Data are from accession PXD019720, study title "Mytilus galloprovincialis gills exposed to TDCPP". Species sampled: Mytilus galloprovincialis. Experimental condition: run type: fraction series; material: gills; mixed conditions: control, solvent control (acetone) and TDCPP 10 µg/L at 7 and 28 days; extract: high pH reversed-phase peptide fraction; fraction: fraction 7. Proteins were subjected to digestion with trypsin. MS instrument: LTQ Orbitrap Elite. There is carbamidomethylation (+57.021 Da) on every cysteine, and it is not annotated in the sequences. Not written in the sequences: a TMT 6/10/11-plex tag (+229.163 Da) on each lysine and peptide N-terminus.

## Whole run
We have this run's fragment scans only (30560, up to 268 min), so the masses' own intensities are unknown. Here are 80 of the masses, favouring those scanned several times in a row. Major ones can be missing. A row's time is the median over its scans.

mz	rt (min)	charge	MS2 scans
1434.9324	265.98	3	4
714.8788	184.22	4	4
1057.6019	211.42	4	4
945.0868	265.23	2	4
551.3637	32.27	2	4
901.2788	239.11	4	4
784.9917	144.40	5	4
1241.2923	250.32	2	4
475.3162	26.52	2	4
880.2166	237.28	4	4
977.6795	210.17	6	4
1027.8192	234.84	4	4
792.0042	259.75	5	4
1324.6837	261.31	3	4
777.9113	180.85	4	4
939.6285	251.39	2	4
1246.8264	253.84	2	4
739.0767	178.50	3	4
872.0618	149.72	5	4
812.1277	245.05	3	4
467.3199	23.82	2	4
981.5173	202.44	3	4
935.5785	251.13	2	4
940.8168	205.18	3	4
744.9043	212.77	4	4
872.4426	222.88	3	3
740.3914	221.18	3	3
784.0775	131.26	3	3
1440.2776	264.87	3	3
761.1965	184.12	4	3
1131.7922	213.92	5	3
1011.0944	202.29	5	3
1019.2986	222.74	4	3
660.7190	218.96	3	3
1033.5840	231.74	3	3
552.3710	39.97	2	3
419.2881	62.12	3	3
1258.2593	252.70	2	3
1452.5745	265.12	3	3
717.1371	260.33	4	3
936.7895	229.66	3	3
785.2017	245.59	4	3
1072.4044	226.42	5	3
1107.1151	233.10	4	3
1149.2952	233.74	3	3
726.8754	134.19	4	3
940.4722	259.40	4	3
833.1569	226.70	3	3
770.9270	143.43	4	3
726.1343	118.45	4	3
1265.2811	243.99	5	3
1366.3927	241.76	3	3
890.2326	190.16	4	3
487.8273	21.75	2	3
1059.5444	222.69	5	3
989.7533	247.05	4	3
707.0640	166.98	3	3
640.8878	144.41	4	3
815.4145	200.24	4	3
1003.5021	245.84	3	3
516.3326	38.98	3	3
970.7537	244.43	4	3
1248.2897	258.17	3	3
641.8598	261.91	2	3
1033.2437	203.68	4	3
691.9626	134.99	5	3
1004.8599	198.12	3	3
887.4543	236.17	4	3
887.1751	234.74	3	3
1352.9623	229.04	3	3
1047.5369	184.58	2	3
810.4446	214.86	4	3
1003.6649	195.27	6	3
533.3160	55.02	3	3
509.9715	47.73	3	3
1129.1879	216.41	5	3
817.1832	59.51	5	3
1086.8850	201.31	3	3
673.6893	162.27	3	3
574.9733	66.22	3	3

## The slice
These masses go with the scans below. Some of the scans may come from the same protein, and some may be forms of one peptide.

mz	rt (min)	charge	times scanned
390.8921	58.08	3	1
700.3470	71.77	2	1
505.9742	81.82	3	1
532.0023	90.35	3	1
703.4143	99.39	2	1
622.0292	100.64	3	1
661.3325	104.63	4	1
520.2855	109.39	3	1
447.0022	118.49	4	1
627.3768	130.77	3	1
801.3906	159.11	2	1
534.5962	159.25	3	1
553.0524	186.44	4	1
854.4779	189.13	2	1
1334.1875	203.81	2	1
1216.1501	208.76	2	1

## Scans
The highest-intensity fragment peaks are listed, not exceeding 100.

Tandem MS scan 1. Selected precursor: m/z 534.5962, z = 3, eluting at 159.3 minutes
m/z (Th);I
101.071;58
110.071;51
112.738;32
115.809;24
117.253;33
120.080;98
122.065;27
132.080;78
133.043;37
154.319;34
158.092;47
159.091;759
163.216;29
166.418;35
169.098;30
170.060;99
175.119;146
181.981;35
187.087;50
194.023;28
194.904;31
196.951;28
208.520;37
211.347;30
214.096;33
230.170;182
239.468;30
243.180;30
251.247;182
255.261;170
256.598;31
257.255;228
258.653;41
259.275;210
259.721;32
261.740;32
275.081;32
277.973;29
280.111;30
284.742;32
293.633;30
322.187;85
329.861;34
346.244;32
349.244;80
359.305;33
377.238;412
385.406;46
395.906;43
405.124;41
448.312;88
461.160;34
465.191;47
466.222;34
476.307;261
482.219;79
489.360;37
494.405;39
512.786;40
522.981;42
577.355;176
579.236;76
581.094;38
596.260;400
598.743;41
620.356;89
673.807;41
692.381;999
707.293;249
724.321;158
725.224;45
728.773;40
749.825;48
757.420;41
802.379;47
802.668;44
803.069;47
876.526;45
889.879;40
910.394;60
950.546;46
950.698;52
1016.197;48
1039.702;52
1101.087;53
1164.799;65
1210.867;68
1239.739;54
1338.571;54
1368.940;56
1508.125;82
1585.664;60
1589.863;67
Rank 1: FVTDWQNCFR (confident)
Protein: EF-hand domain-containing protein (MGAL_10B069027, A0A8B6C1I8)
Ion assignments: 175.119 (y1), 322.187 (y2), 482.219 (y3), 596.260 (y4), 724.321 (y5), 910.394 (y6), 377.238 (b1), 476.307 (b2), 577.355 (b3), 692.381 (b4), 158.092 (y1-NH3), 465.191 (y3-NH3), 579.236 (y4-NH3), 707.293 (y5-NH3), 349.244 (a1), 448.312 (a2), 275.081 (int(NC)), 101.071 (imm. Q), 120.080 (imm. F), 133.043 (imm. C(cam)), 159.091 (imm. W), 230.170 (cleaved tag)

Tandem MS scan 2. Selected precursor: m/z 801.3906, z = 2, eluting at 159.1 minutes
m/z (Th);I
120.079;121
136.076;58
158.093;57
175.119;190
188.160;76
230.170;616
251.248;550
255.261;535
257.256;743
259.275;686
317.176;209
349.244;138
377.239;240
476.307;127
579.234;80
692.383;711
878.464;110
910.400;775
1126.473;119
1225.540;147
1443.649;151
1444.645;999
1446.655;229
The same neutral mass as scan 1, at another charge and at about the same time. The peaks in common include that scan's b1, b2, b4, y1 and y6.
Rank 1: FVTDWQNCFR (confident)
Protein: EF-hand domain-containing protein (MGAL_10B069027, A0A8B6C1I8)
Ion assignments: 175.119 (y1), 910.400 (y6), 1126.473 (y8), 1225.540 (y9), 377.239 (b1), 476.307 (b2), 692.383 (b4), 878.464 (b5), 158.093 (y1-NH3), 579.234 (y4-NH3), 349.244 (a1), 120.079 (imm. F), 230.170 (cleaved tag)

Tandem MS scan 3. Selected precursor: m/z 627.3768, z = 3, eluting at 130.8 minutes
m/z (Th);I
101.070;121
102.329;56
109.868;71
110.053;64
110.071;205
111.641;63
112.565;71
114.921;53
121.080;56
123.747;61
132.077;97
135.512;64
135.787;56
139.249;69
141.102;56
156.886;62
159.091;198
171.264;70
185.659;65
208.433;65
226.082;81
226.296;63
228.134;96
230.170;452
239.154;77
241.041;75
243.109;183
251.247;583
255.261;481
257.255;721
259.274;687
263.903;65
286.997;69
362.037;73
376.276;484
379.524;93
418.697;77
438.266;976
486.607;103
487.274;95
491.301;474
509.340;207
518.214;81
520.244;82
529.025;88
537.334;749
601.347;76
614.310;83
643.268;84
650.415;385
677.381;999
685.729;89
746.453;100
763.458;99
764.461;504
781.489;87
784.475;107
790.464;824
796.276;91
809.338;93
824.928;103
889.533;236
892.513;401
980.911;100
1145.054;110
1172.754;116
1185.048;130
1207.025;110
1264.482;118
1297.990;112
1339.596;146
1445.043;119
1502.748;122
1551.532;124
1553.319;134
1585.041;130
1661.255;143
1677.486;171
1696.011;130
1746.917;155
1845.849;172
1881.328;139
Rank 1: AHVLNQVVIWDK (confident)
Protein: Signal peptidase complex subunit 3 (MGAL_10B076934, A0A8B6FDM2)
Ion assignments: 376.276 (y1), 491.301 (y2), 677.381 (y3), 790.464 (y4), 889.533 (y5), 438.266 (b2), 537.334 (b3), 650.415 (b4), 764.461 (b5), 892.513 (b6), 746.453 (b5-H2O), 509.340 (a3), 228.134 (int(LN)), 243.109 (int(NQ)), 101.070 (imm. Q), 110.071 (imm. H), 159.091 (imm. W), 230.170 (cleaved tag)

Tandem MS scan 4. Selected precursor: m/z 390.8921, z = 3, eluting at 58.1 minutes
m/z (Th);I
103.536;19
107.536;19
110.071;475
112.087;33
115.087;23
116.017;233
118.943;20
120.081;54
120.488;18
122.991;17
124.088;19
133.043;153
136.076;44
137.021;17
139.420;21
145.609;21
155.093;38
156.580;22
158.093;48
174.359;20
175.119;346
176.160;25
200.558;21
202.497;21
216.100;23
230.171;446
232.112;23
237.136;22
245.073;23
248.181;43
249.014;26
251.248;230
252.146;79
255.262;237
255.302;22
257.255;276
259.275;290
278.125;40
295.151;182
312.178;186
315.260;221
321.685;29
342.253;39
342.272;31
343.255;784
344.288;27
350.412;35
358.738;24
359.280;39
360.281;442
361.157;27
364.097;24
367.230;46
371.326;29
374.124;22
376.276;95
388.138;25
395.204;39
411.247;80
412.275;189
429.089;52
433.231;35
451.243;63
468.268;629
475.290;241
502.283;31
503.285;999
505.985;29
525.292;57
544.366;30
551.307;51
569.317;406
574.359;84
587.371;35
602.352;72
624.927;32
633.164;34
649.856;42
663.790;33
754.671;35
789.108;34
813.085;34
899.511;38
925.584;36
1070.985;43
Rank 1: LCVTGVHR (confident)
Protein: B box-type domain-containing protein (MGAL_10B025776, A0A8B6DZG7)
Ion assignments: 175.119 (y1), 312.178 (y2), 411.247 (y3), 468.268 (y4), 569.317 (y5), 343.255 (b1), 503.285 (b2), 602.352 (b3), 158.093 (y1-NH3), 295.151 (y2-NH3), 451.243 (y4-NH3), 551.307 (y5-H2O), 315.260 (a1), 475.290 (a2), 574.359 (a3), 237.136 (int(VH)), 361.157 (int(CVT)), 395.204 (int(TGVH)), 110.071 (imm. H), 112.087 (imm. R-NH3), 133.043 (imm. C(cam)), 230.171 (cleaved tag)

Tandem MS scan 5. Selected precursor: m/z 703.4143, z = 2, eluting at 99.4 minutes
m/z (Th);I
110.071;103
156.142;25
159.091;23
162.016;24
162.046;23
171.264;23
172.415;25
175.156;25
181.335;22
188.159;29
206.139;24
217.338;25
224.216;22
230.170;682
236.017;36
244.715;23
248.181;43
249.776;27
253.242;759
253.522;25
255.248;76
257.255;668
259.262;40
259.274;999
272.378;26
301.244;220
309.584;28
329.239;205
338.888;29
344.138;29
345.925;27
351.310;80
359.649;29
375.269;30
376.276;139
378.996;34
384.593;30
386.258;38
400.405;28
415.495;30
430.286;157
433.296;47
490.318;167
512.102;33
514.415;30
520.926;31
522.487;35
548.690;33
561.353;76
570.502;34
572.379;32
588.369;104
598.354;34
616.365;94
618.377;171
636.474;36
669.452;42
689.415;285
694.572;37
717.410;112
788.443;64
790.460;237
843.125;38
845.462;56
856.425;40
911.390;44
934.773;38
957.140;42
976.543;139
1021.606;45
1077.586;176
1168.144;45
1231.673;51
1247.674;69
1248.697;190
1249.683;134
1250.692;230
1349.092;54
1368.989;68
Rank 1: VTWTAGAGGK (confident)
Protein: alpha-L-fucosidase (MGAL_10B017145, A0A8B6GG04)
Ion assignments: 376.276 (y1), 433.296 (y2), 490.318 (y3), 561.353 (y4), 618.377 (y5), 689.415 (y6), 790.460 (y7), 976.543 (y8), 1077.586 (y9), 329.239 (b1), 430.286 (b2), 616.365 (b3), 717.410 (b4), 788.443 (b5), 598.354 (b3-H2O), 301.244 (a1), 588.369 (a3), 159.091 (imm. W), 230.170 (cleaved tag)

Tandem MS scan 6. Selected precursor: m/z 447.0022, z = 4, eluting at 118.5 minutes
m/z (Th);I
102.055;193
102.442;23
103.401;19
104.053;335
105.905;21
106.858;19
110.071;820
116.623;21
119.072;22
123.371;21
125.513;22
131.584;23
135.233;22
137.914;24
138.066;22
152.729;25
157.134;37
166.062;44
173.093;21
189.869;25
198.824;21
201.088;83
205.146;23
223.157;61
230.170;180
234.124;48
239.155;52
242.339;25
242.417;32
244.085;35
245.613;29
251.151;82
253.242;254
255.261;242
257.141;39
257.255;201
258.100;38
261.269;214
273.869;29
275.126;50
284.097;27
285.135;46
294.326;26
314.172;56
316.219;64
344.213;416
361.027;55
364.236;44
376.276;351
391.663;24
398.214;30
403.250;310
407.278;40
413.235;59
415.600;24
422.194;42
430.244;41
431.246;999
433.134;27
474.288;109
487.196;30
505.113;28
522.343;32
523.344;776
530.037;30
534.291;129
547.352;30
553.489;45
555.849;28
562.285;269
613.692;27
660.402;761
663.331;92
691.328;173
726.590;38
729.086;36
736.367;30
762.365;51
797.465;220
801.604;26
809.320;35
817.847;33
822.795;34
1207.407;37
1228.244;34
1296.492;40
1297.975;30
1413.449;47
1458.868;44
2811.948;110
Rank 1: NSMEALIHHFK (confident)
Protein: Complex I-49kD (MGAL_10B067506, A0A8B6F6I0)
Ion assignments: 376.276 (y1), 523.344 (y2), 660.402 (y3), 797.465 (y4), 344.213 (b1), 431.246 (b2), 562.285 (b3), 691.328 (b4), 762.365 (b5), 413.235 (b2-H2O), 316.219 (a1), 403.250 (a2), 534.291 (a3), 663.331 (a4), 173.093 (int(EA-CO)), 201.088 (int(EA)), 223.157 (int(IH-CO)), 251.151 (int(IH)), 257.141 (int(HF-CO)), 275.126 (int(HH)), 285.135 (int(HF)), 314.172 (int(EAL)), 364.236 (int(LIH)), 422.194 (int(HHF)), 102.055 (imm. E), 104.053 (imm. M), 110.071 (imm. H), 230.170 (cleaved tag)

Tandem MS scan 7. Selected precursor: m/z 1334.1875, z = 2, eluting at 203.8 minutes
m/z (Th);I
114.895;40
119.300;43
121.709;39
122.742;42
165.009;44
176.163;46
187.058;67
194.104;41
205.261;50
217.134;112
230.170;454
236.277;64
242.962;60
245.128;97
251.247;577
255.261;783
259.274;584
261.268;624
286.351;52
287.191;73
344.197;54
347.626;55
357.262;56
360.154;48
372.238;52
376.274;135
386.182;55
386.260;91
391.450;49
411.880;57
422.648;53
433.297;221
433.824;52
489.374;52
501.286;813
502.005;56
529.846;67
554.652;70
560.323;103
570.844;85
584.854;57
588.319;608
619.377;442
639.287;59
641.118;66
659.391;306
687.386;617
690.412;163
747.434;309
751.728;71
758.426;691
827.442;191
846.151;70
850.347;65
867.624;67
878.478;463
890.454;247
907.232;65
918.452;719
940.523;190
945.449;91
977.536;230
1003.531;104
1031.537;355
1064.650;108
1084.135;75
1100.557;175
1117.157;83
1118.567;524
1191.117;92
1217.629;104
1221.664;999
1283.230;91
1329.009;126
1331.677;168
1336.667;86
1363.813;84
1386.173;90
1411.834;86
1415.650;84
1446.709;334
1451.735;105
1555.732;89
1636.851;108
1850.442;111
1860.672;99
Rank 1: GVDSVACISVNDPFVMGAWGK (confident)
Protein: Peroxiredoxin-5 (MGAL_10B088510, A0A8B6GKK6)
Ion assignments: 376.274 (y1), 433.297 (y2), 619.377 (y3), 690.412 (y4), 747.434 (y5), 878.478 (y6), 977.536 (y7), 1221.664 (y9), 287.191 (b1), 386.260 (b2), 501.286 (b3), 588.319 (b4), 687.386 (b5), 758.426 (b6), 918.452 (b7), 1031.537 (b8), 1118.567 (b9), 1217.629 (b10), 1331.677 (b11), 1446.709 (b12), 1100.557 (b9-H2O), 560.323 (a4), 659.391 (a5), 890.454 (a7), 217.134 (int(PF-CO)), 245.128 (int(PF)), 344.197 (int(PFV)), 360.154 (int(DPF)), 230.170 (cleaved tag)

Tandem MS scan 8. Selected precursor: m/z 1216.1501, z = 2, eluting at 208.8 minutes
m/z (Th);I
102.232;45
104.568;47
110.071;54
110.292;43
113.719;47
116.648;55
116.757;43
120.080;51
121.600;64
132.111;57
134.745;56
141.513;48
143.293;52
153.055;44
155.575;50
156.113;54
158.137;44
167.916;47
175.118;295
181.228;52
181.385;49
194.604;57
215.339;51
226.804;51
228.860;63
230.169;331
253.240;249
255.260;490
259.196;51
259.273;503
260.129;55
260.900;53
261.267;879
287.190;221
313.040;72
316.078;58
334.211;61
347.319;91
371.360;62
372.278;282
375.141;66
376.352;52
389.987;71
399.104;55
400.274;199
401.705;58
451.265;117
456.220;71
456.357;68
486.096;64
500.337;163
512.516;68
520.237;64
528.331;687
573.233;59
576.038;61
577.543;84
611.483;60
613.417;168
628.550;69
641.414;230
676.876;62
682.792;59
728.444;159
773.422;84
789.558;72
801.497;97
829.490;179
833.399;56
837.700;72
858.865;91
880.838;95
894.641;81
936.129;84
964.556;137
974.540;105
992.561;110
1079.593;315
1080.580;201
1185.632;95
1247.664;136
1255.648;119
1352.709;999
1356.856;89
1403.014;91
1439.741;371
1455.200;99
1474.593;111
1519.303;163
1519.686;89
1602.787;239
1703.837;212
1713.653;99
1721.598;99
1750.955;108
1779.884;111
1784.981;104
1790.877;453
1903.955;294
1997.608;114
Rank 1: GLQISTYSPAFGTSLVEYLR (fairly confident)
Protein: Amine oxidase domain-containing protein (MGAL_10B084711, A0A8B6G0H6)
Ion assignments: 175.118 (y1), 451.265 (y3), 1255.648 (y11), 1352.709 (y12), 676.876 (y12++), 1439.741 (y13), 1602.787 (y14), 1703.837 (y15), 1790.877 (y16), 1903.955 (y17), 287.190 (b1), 400.274 (b2), 528.331 (b3), 641.414 (b4), 728.444 (b5), 829.490 (b6), 992.561 (b7), 1079.593 (b8), 1247.664 (b10), 974.540 (b7-H2O), 259.196 (a1), 372.278 (a2), 500.337 (a3), 613.417 (a4), 801.497 (a6), 964.556 (a7), 120.080 (imm. F), 230.169 (cleaved tag)

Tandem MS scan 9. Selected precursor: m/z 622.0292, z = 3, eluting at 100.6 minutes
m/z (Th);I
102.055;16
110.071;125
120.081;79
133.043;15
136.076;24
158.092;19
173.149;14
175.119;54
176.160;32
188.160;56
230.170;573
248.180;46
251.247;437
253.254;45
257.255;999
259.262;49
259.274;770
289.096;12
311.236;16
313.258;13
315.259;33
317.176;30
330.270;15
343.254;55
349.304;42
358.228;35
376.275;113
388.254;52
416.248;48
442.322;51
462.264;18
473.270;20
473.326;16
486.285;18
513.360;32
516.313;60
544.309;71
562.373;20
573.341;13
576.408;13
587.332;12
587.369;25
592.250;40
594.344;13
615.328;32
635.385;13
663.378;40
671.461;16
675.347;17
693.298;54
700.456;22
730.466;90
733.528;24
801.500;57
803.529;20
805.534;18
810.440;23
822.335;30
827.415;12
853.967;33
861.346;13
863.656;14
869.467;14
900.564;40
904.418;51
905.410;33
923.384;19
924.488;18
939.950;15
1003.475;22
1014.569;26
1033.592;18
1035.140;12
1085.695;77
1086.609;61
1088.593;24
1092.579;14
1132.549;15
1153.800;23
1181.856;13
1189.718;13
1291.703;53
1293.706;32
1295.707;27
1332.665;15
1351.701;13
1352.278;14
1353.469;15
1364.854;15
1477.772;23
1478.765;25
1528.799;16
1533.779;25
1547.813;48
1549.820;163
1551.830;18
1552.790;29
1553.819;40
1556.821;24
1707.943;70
Rank 1: WGAMNDVQKK (fairly confident)
Protein: High mobility group protein B1 (MGAL_10B052836, A0A8B6BX65)
Ion assignments: 376.275 (y1), 733.528 (y2), 1189.718 (y6), 416.248 (b1), 473.270 (b2), 544.309 (b3), 675.347 (b4), 904.418 (b6), 1003.475 (b7), 388.254 (a1), 516.313 (a3), 230.170 (cleaved tag)

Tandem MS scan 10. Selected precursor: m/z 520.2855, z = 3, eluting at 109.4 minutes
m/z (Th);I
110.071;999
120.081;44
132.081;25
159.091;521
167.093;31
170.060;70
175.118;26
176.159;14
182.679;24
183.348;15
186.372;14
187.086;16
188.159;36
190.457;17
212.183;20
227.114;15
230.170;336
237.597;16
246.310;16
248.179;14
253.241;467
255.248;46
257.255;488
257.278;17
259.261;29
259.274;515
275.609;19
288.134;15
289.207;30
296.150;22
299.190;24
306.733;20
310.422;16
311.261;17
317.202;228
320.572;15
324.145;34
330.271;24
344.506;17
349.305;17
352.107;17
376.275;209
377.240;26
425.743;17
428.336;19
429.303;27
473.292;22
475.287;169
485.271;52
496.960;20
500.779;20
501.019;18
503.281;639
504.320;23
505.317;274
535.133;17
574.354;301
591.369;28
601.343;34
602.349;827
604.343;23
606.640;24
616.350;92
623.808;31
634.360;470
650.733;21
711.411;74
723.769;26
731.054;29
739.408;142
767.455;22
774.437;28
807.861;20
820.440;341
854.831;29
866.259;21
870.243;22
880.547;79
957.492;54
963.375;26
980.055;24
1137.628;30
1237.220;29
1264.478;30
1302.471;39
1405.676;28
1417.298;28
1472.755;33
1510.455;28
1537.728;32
Rank 1: SWVHWEEK (confident)
Protein: Dynein heavy chain, axonemal (MGAL_10B088269, A0A8B6G7V9)
Ion assignments: 376.275 (y1), 505.317 (y2), 634.360 (y3), 820.440 (y4), 957.492 (y5), 317.202 (b1), 503.281 (b2), 602.349 (b3), 739.408 (b4), 616.350 (y3-H2O), 485.271 (b2-H2O), 289.207 (a1), 475.287 (a2), 574.354 (a3), 711.411 (a4), 296.150 (int(HW-CO)), 324.145 (int(HW)), 110.071 (imm. H), 159.091 (imm. W), 230.170 (cleaved tag)

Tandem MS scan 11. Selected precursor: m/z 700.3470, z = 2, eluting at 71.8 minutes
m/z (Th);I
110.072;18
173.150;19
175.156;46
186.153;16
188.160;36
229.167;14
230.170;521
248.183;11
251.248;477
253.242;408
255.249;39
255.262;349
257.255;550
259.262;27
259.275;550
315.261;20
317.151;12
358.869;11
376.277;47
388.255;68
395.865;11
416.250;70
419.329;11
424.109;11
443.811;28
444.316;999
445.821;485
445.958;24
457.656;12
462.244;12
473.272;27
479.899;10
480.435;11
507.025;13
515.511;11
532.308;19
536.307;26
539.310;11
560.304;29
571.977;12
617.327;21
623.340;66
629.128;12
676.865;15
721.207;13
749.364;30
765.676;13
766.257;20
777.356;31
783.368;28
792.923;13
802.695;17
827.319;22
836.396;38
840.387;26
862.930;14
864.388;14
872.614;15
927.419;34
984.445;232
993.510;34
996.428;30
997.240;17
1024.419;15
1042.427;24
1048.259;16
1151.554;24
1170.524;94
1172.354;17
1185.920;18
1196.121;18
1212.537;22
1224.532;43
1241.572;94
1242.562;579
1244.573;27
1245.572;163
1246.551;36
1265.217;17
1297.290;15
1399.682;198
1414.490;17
Rank 1: WGSGCSCK (fairly confident)
Protein: alpha-L-fucosidase (MGAL_10B017145, A0A8B6GG04)
Ion assignments: 376.277 (y1), 536.307 (y2), 623.340 (y3), 783.368 (y4), 840.387 (y5), 927.419 (y6), 984.445 (y7), 416.250 (b1), 473.272 (b2), 560.304 (b3), 617.327 (b4), 777.356 (b5), 864.388 (b6), 1024.419 (b7), 388.255 (a1), 532.308 (a3), 749.364 (a5), 836.396 (a6), 996.428 (a7), 1399.682 (prec), 230.170 (cleaved tag)

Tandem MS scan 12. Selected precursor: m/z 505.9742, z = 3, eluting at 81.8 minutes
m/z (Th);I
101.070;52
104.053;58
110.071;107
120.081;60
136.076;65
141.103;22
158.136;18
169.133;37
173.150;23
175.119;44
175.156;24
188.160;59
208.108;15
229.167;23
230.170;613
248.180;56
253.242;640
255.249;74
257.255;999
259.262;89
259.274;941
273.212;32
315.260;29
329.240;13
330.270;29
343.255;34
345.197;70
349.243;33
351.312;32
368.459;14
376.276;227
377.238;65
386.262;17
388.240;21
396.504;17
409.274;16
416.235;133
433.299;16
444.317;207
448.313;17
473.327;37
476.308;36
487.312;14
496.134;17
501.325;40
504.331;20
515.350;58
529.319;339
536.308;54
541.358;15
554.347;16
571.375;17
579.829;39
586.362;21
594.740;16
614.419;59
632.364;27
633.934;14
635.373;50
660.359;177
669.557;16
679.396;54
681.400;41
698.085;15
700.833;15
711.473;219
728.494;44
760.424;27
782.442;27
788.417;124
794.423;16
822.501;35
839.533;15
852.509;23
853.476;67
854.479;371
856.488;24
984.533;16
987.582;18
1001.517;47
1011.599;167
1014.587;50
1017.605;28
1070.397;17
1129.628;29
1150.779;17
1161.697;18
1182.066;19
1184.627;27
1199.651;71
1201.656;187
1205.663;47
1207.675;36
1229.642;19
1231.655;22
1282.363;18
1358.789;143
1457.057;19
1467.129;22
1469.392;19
Rank 1: DALMQPVRK (confident)
Protein: vesicle-fusing ATPase (MGAL_10B041428, A0A8B6GF72)
Ion assignments: 376.276 (y1), 728.494 (y4), 586.362 (y8++), 345.197 (b1), 416.235 (b2), 529.319 (b3), 660.359 (b4), 788.417 (b5), 984.533 (b7), 515.350 (y2-NH3), 614.419 (y3-NH3), 711.473 (y4-NH3), 839.533 (y5-NH3), 388.240 (a2), 501.325 (a3), 632.364 (a4), 760.424 (a5), 101.070 (imm. Q), 104.053 (imm. M), 230.170 (cleaved tag)

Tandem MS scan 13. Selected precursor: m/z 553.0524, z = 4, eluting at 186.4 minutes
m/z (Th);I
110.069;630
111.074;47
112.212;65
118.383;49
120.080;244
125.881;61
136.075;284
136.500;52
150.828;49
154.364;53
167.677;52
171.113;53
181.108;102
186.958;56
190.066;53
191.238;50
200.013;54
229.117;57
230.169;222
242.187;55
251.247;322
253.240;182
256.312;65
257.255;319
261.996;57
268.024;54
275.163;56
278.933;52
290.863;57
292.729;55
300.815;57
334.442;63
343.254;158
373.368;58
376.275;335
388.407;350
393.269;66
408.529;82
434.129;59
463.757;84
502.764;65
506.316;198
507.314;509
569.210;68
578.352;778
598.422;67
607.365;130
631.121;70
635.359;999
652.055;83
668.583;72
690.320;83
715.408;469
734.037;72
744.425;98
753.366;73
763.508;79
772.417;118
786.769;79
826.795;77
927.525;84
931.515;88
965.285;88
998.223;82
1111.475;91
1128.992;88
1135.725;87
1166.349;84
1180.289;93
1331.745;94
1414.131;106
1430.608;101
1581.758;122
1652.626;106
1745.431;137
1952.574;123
Rank 1: LYEHAVEYFLHAMK (confident)
Protein: vesicle-fusing ATPase (MGAL_10B041428, A0A8B6GF72)
Ion assignments: 376.275 (y1), 507.314 (y2), 578.352 (y3), 715.408 (y4), 343.254 (b1), 506.316 (b2), 635.359 (b3), 772.417 (b4), 607.365 (a3), 744.425 (a4), 171.113 (int(AV)), 229.117 (int(VE)), 110.069 (imm. H), 120.080 (imm. F), 136.075 (imm. Y), 230.169 (cleaved tag), 111.074 (imm. H iso1)

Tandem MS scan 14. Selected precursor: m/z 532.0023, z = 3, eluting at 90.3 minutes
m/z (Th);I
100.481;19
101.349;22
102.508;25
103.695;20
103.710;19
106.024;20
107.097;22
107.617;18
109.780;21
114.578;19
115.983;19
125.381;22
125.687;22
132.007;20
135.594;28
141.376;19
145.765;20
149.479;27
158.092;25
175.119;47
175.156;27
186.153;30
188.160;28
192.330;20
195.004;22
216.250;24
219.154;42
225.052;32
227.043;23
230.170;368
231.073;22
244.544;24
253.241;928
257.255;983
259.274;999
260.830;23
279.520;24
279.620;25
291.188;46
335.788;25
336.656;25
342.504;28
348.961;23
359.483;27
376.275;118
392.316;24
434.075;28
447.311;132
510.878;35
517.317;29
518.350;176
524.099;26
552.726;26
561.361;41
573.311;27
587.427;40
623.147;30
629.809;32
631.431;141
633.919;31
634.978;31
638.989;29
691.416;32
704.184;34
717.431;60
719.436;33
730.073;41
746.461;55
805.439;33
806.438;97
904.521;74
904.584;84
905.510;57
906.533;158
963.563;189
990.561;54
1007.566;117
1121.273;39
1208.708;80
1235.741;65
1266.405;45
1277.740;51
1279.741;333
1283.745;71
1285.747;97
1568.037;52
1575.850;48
Rank 1: KFNDLAAK (fairly confident)
Protein: High mobility group protein B1 (MGAL_10B052836, A0A8B6BX65)
Ion assignments: 376.275 (y1), 447.311 (y2), 518.350 (y3), 631.431 (y4), 746.461 (y5), 1007.566 (y7), 587.427 (b1), 963.563 (b4), 230.170 (cleaved tag)

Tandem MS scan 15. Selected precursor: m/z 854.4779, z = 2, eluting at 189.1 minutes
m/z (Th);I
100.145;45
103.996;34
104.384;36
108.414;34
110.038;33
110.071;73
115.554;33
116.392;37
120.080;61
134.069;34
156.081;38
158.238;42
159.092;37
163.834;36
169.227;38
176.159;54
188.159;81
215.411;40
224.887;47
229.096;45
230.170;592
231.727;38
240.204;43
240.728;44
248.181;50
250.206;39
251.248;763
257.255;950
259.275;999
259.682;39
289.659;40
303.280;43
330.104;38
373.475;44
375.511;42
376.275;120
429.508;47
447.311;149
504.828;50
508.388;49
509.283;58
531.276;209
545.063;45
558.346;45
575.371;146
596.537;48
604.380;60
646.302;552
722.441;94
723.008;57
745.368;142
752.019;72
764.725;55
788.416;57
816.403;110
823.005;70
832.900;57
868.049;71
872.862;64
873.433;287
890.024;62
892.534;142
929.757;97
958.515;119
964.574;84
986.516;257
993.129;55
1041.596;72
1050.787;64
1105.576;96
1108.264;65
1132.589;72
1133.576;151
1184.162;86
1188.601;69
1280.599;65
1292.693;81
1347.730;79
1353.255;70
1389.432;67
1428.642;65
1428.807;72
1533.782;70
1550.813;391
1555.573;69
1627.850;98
Rank 1: WDDVAGLFQAK (confident)
Protein: vesicle-fusing ATPase (MGAL_10B041428, A0A8B6GF72)
Ion assignments: 376.275 (y1), 447.311 (y2), 575.371 (y3), 722.441 (y4), 892.534 (y6), 1292.693 (y10), 531.276 (b2), 646.302 (b3), 745.368 (b4), 816.403 (b5), 873.433 (b6), 986.516 (b7), 1133.576 (b8), 558.346 (y3-NH3), 788.416 (a5), 958.515 (a7), 120.080 (imm. F), 159.092 (imm. W), 230.170 (cleaved tag)

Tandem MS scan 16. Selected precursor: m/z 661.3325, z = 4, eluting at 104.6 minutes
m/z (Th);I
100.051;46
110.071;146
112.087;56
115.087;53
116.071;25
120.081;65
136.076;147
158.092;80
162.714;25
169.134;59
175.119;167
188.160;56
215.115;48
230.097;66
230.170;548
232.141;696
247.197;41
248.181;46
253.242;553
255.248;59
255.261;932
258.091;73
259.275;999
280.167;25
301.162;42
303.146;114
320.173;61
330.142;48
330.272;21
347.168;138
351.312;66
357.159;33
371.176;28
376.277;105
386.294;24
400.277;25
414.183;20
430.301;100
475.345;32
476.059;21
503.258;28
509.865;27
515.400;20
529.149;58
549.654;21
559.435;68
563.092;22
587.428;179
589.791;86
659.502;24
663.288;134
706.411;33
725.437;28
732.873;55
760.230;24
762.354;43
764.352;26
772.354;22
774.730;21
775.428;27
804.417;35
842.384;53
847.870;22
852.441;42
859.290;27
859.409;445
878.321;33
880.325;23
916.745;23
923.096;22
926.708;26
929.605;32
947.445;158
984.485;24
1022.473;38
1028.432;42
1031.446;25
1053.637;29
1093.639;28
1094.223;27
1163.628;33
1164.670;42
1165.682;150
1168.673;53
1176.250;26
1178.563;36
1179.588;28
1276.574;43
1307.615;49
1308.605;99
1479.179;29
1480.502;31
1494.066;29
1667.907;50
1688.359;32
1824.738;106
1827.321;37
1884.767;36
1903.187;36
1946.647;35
Rank 1: KPCLCTMDYRPVCGVN(+0.98)GR (confident)
Protein: Agrin (MGAL_10B025405, A0A8B6BVN2)
Ion assignments: 175.119 (y1), 232.141 (y2), 347.168 (y3), 503.258 (y5), 663.288 (y6), 762.354 (y7), 859.409 (y8), 1178.563 (y10), 589.791 (y10++), 587.428 (b1), 732.873 (b8++), 158.092 (y1-NH3), 215.115 (y2-NH3), 330.142 (y3-NH3), 842.384 (y8-NH3), 1276.574 (y11-NH3), 559.435 (a1), 357.159 (int(PVC)), 371.176 (int(PCL)), 414.183 (int(PVCG)), 112.087 (imm. R-NH3), 136.076 (imm. Y), 230.170 (cleaved tag)

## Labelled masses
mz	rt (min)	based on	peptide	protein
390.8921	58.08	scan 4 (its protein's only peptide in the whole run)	LCVTGVHR	B box-type domain-containing protein (A0A8B6DZG7) (rests on one peptide)
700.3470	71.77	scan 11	WGSGCSCK	alpha-L-fucosidase (A0A8B6GG04)
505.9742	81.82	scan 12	DALMQPVRK	vesicle-fusing ATPase (A0A8B6GF72)
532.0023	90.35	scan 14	KFNDLAAK	High mobility group protein B1 (A0A8B6BX65)
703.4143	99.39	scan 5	VTWTAGAGGK	alpha-L-fucosidase (A0A8B6GG04)
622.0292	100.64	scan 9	WGAMNDVQKK	High mobility group protein B1 (A0A8B6BX65)
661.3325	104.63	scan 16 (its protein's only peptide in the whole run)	KPCLCTMDYRPVCGVN(+0.98)GR	Agrin (A0A8B6BVN2) (rests on one peptide)
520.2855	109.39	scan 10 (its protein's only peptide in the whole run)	SWVHWEEK	Dynein heavy chain, axonemal (A0A8B6G7V9) (rests on one peptide)
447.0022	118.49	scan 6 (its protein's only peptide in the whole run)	NSMEALIHHFK	Complex I-49kD (A0A8B6F6I0) (rests on one peptide)
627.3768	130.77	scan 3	AHVLNQVVIWDK	Signal peptidase complex subunit 3 (A0A8B6FDM2)
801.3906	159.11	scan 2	FVTDWQNCFR	EF-hand domain-containing protein (A0A8B6C1I8)
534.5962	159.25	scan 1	FVTDWQNCFR	EF-hand domain-containing protein (A0A8B6C1I8)
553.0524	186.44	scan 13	LYEHAVEYFLHAMK	vesicle-fusing ATPase (A0A8B6GF72)
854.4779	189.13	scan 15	WDDVAGLFQAK	vesicle-fusing ATPase (A0A8B6GF72)
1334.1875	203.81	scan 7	GVDSVACISVNDPFVMGAWGK	Peroxiredoxin-5 (A0A8B6GKK6)
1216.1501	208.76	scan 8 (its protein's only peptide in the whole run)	GLQISTYSPAFGTSLVEYLR	Amine oxidase domain-containing protein (A0A8B6G0H6) (rests on one peptide)

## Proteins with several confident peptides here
- Scans 5 and 11: 2 peptides of alpha-L-fucosidase (MGAL_10B017145, A0A8B6GG04). These scans cover residues 249-256 and 418-427 of its 456 residues.
- Scans 9 and 14: 2 peptides of High mobility group protein B1 (MGAL_10B052836, A0A8B6BX65). These scans cover residues 55-72 of its 206 residues.
- Scans 12, 13 and 15: 3 peptides of vesicle-fusing ATPase (MGAL_10B041428, A0A8B6GF72). These scans cover residues 46-59, 149-159 and 363-371 of its 460 residues.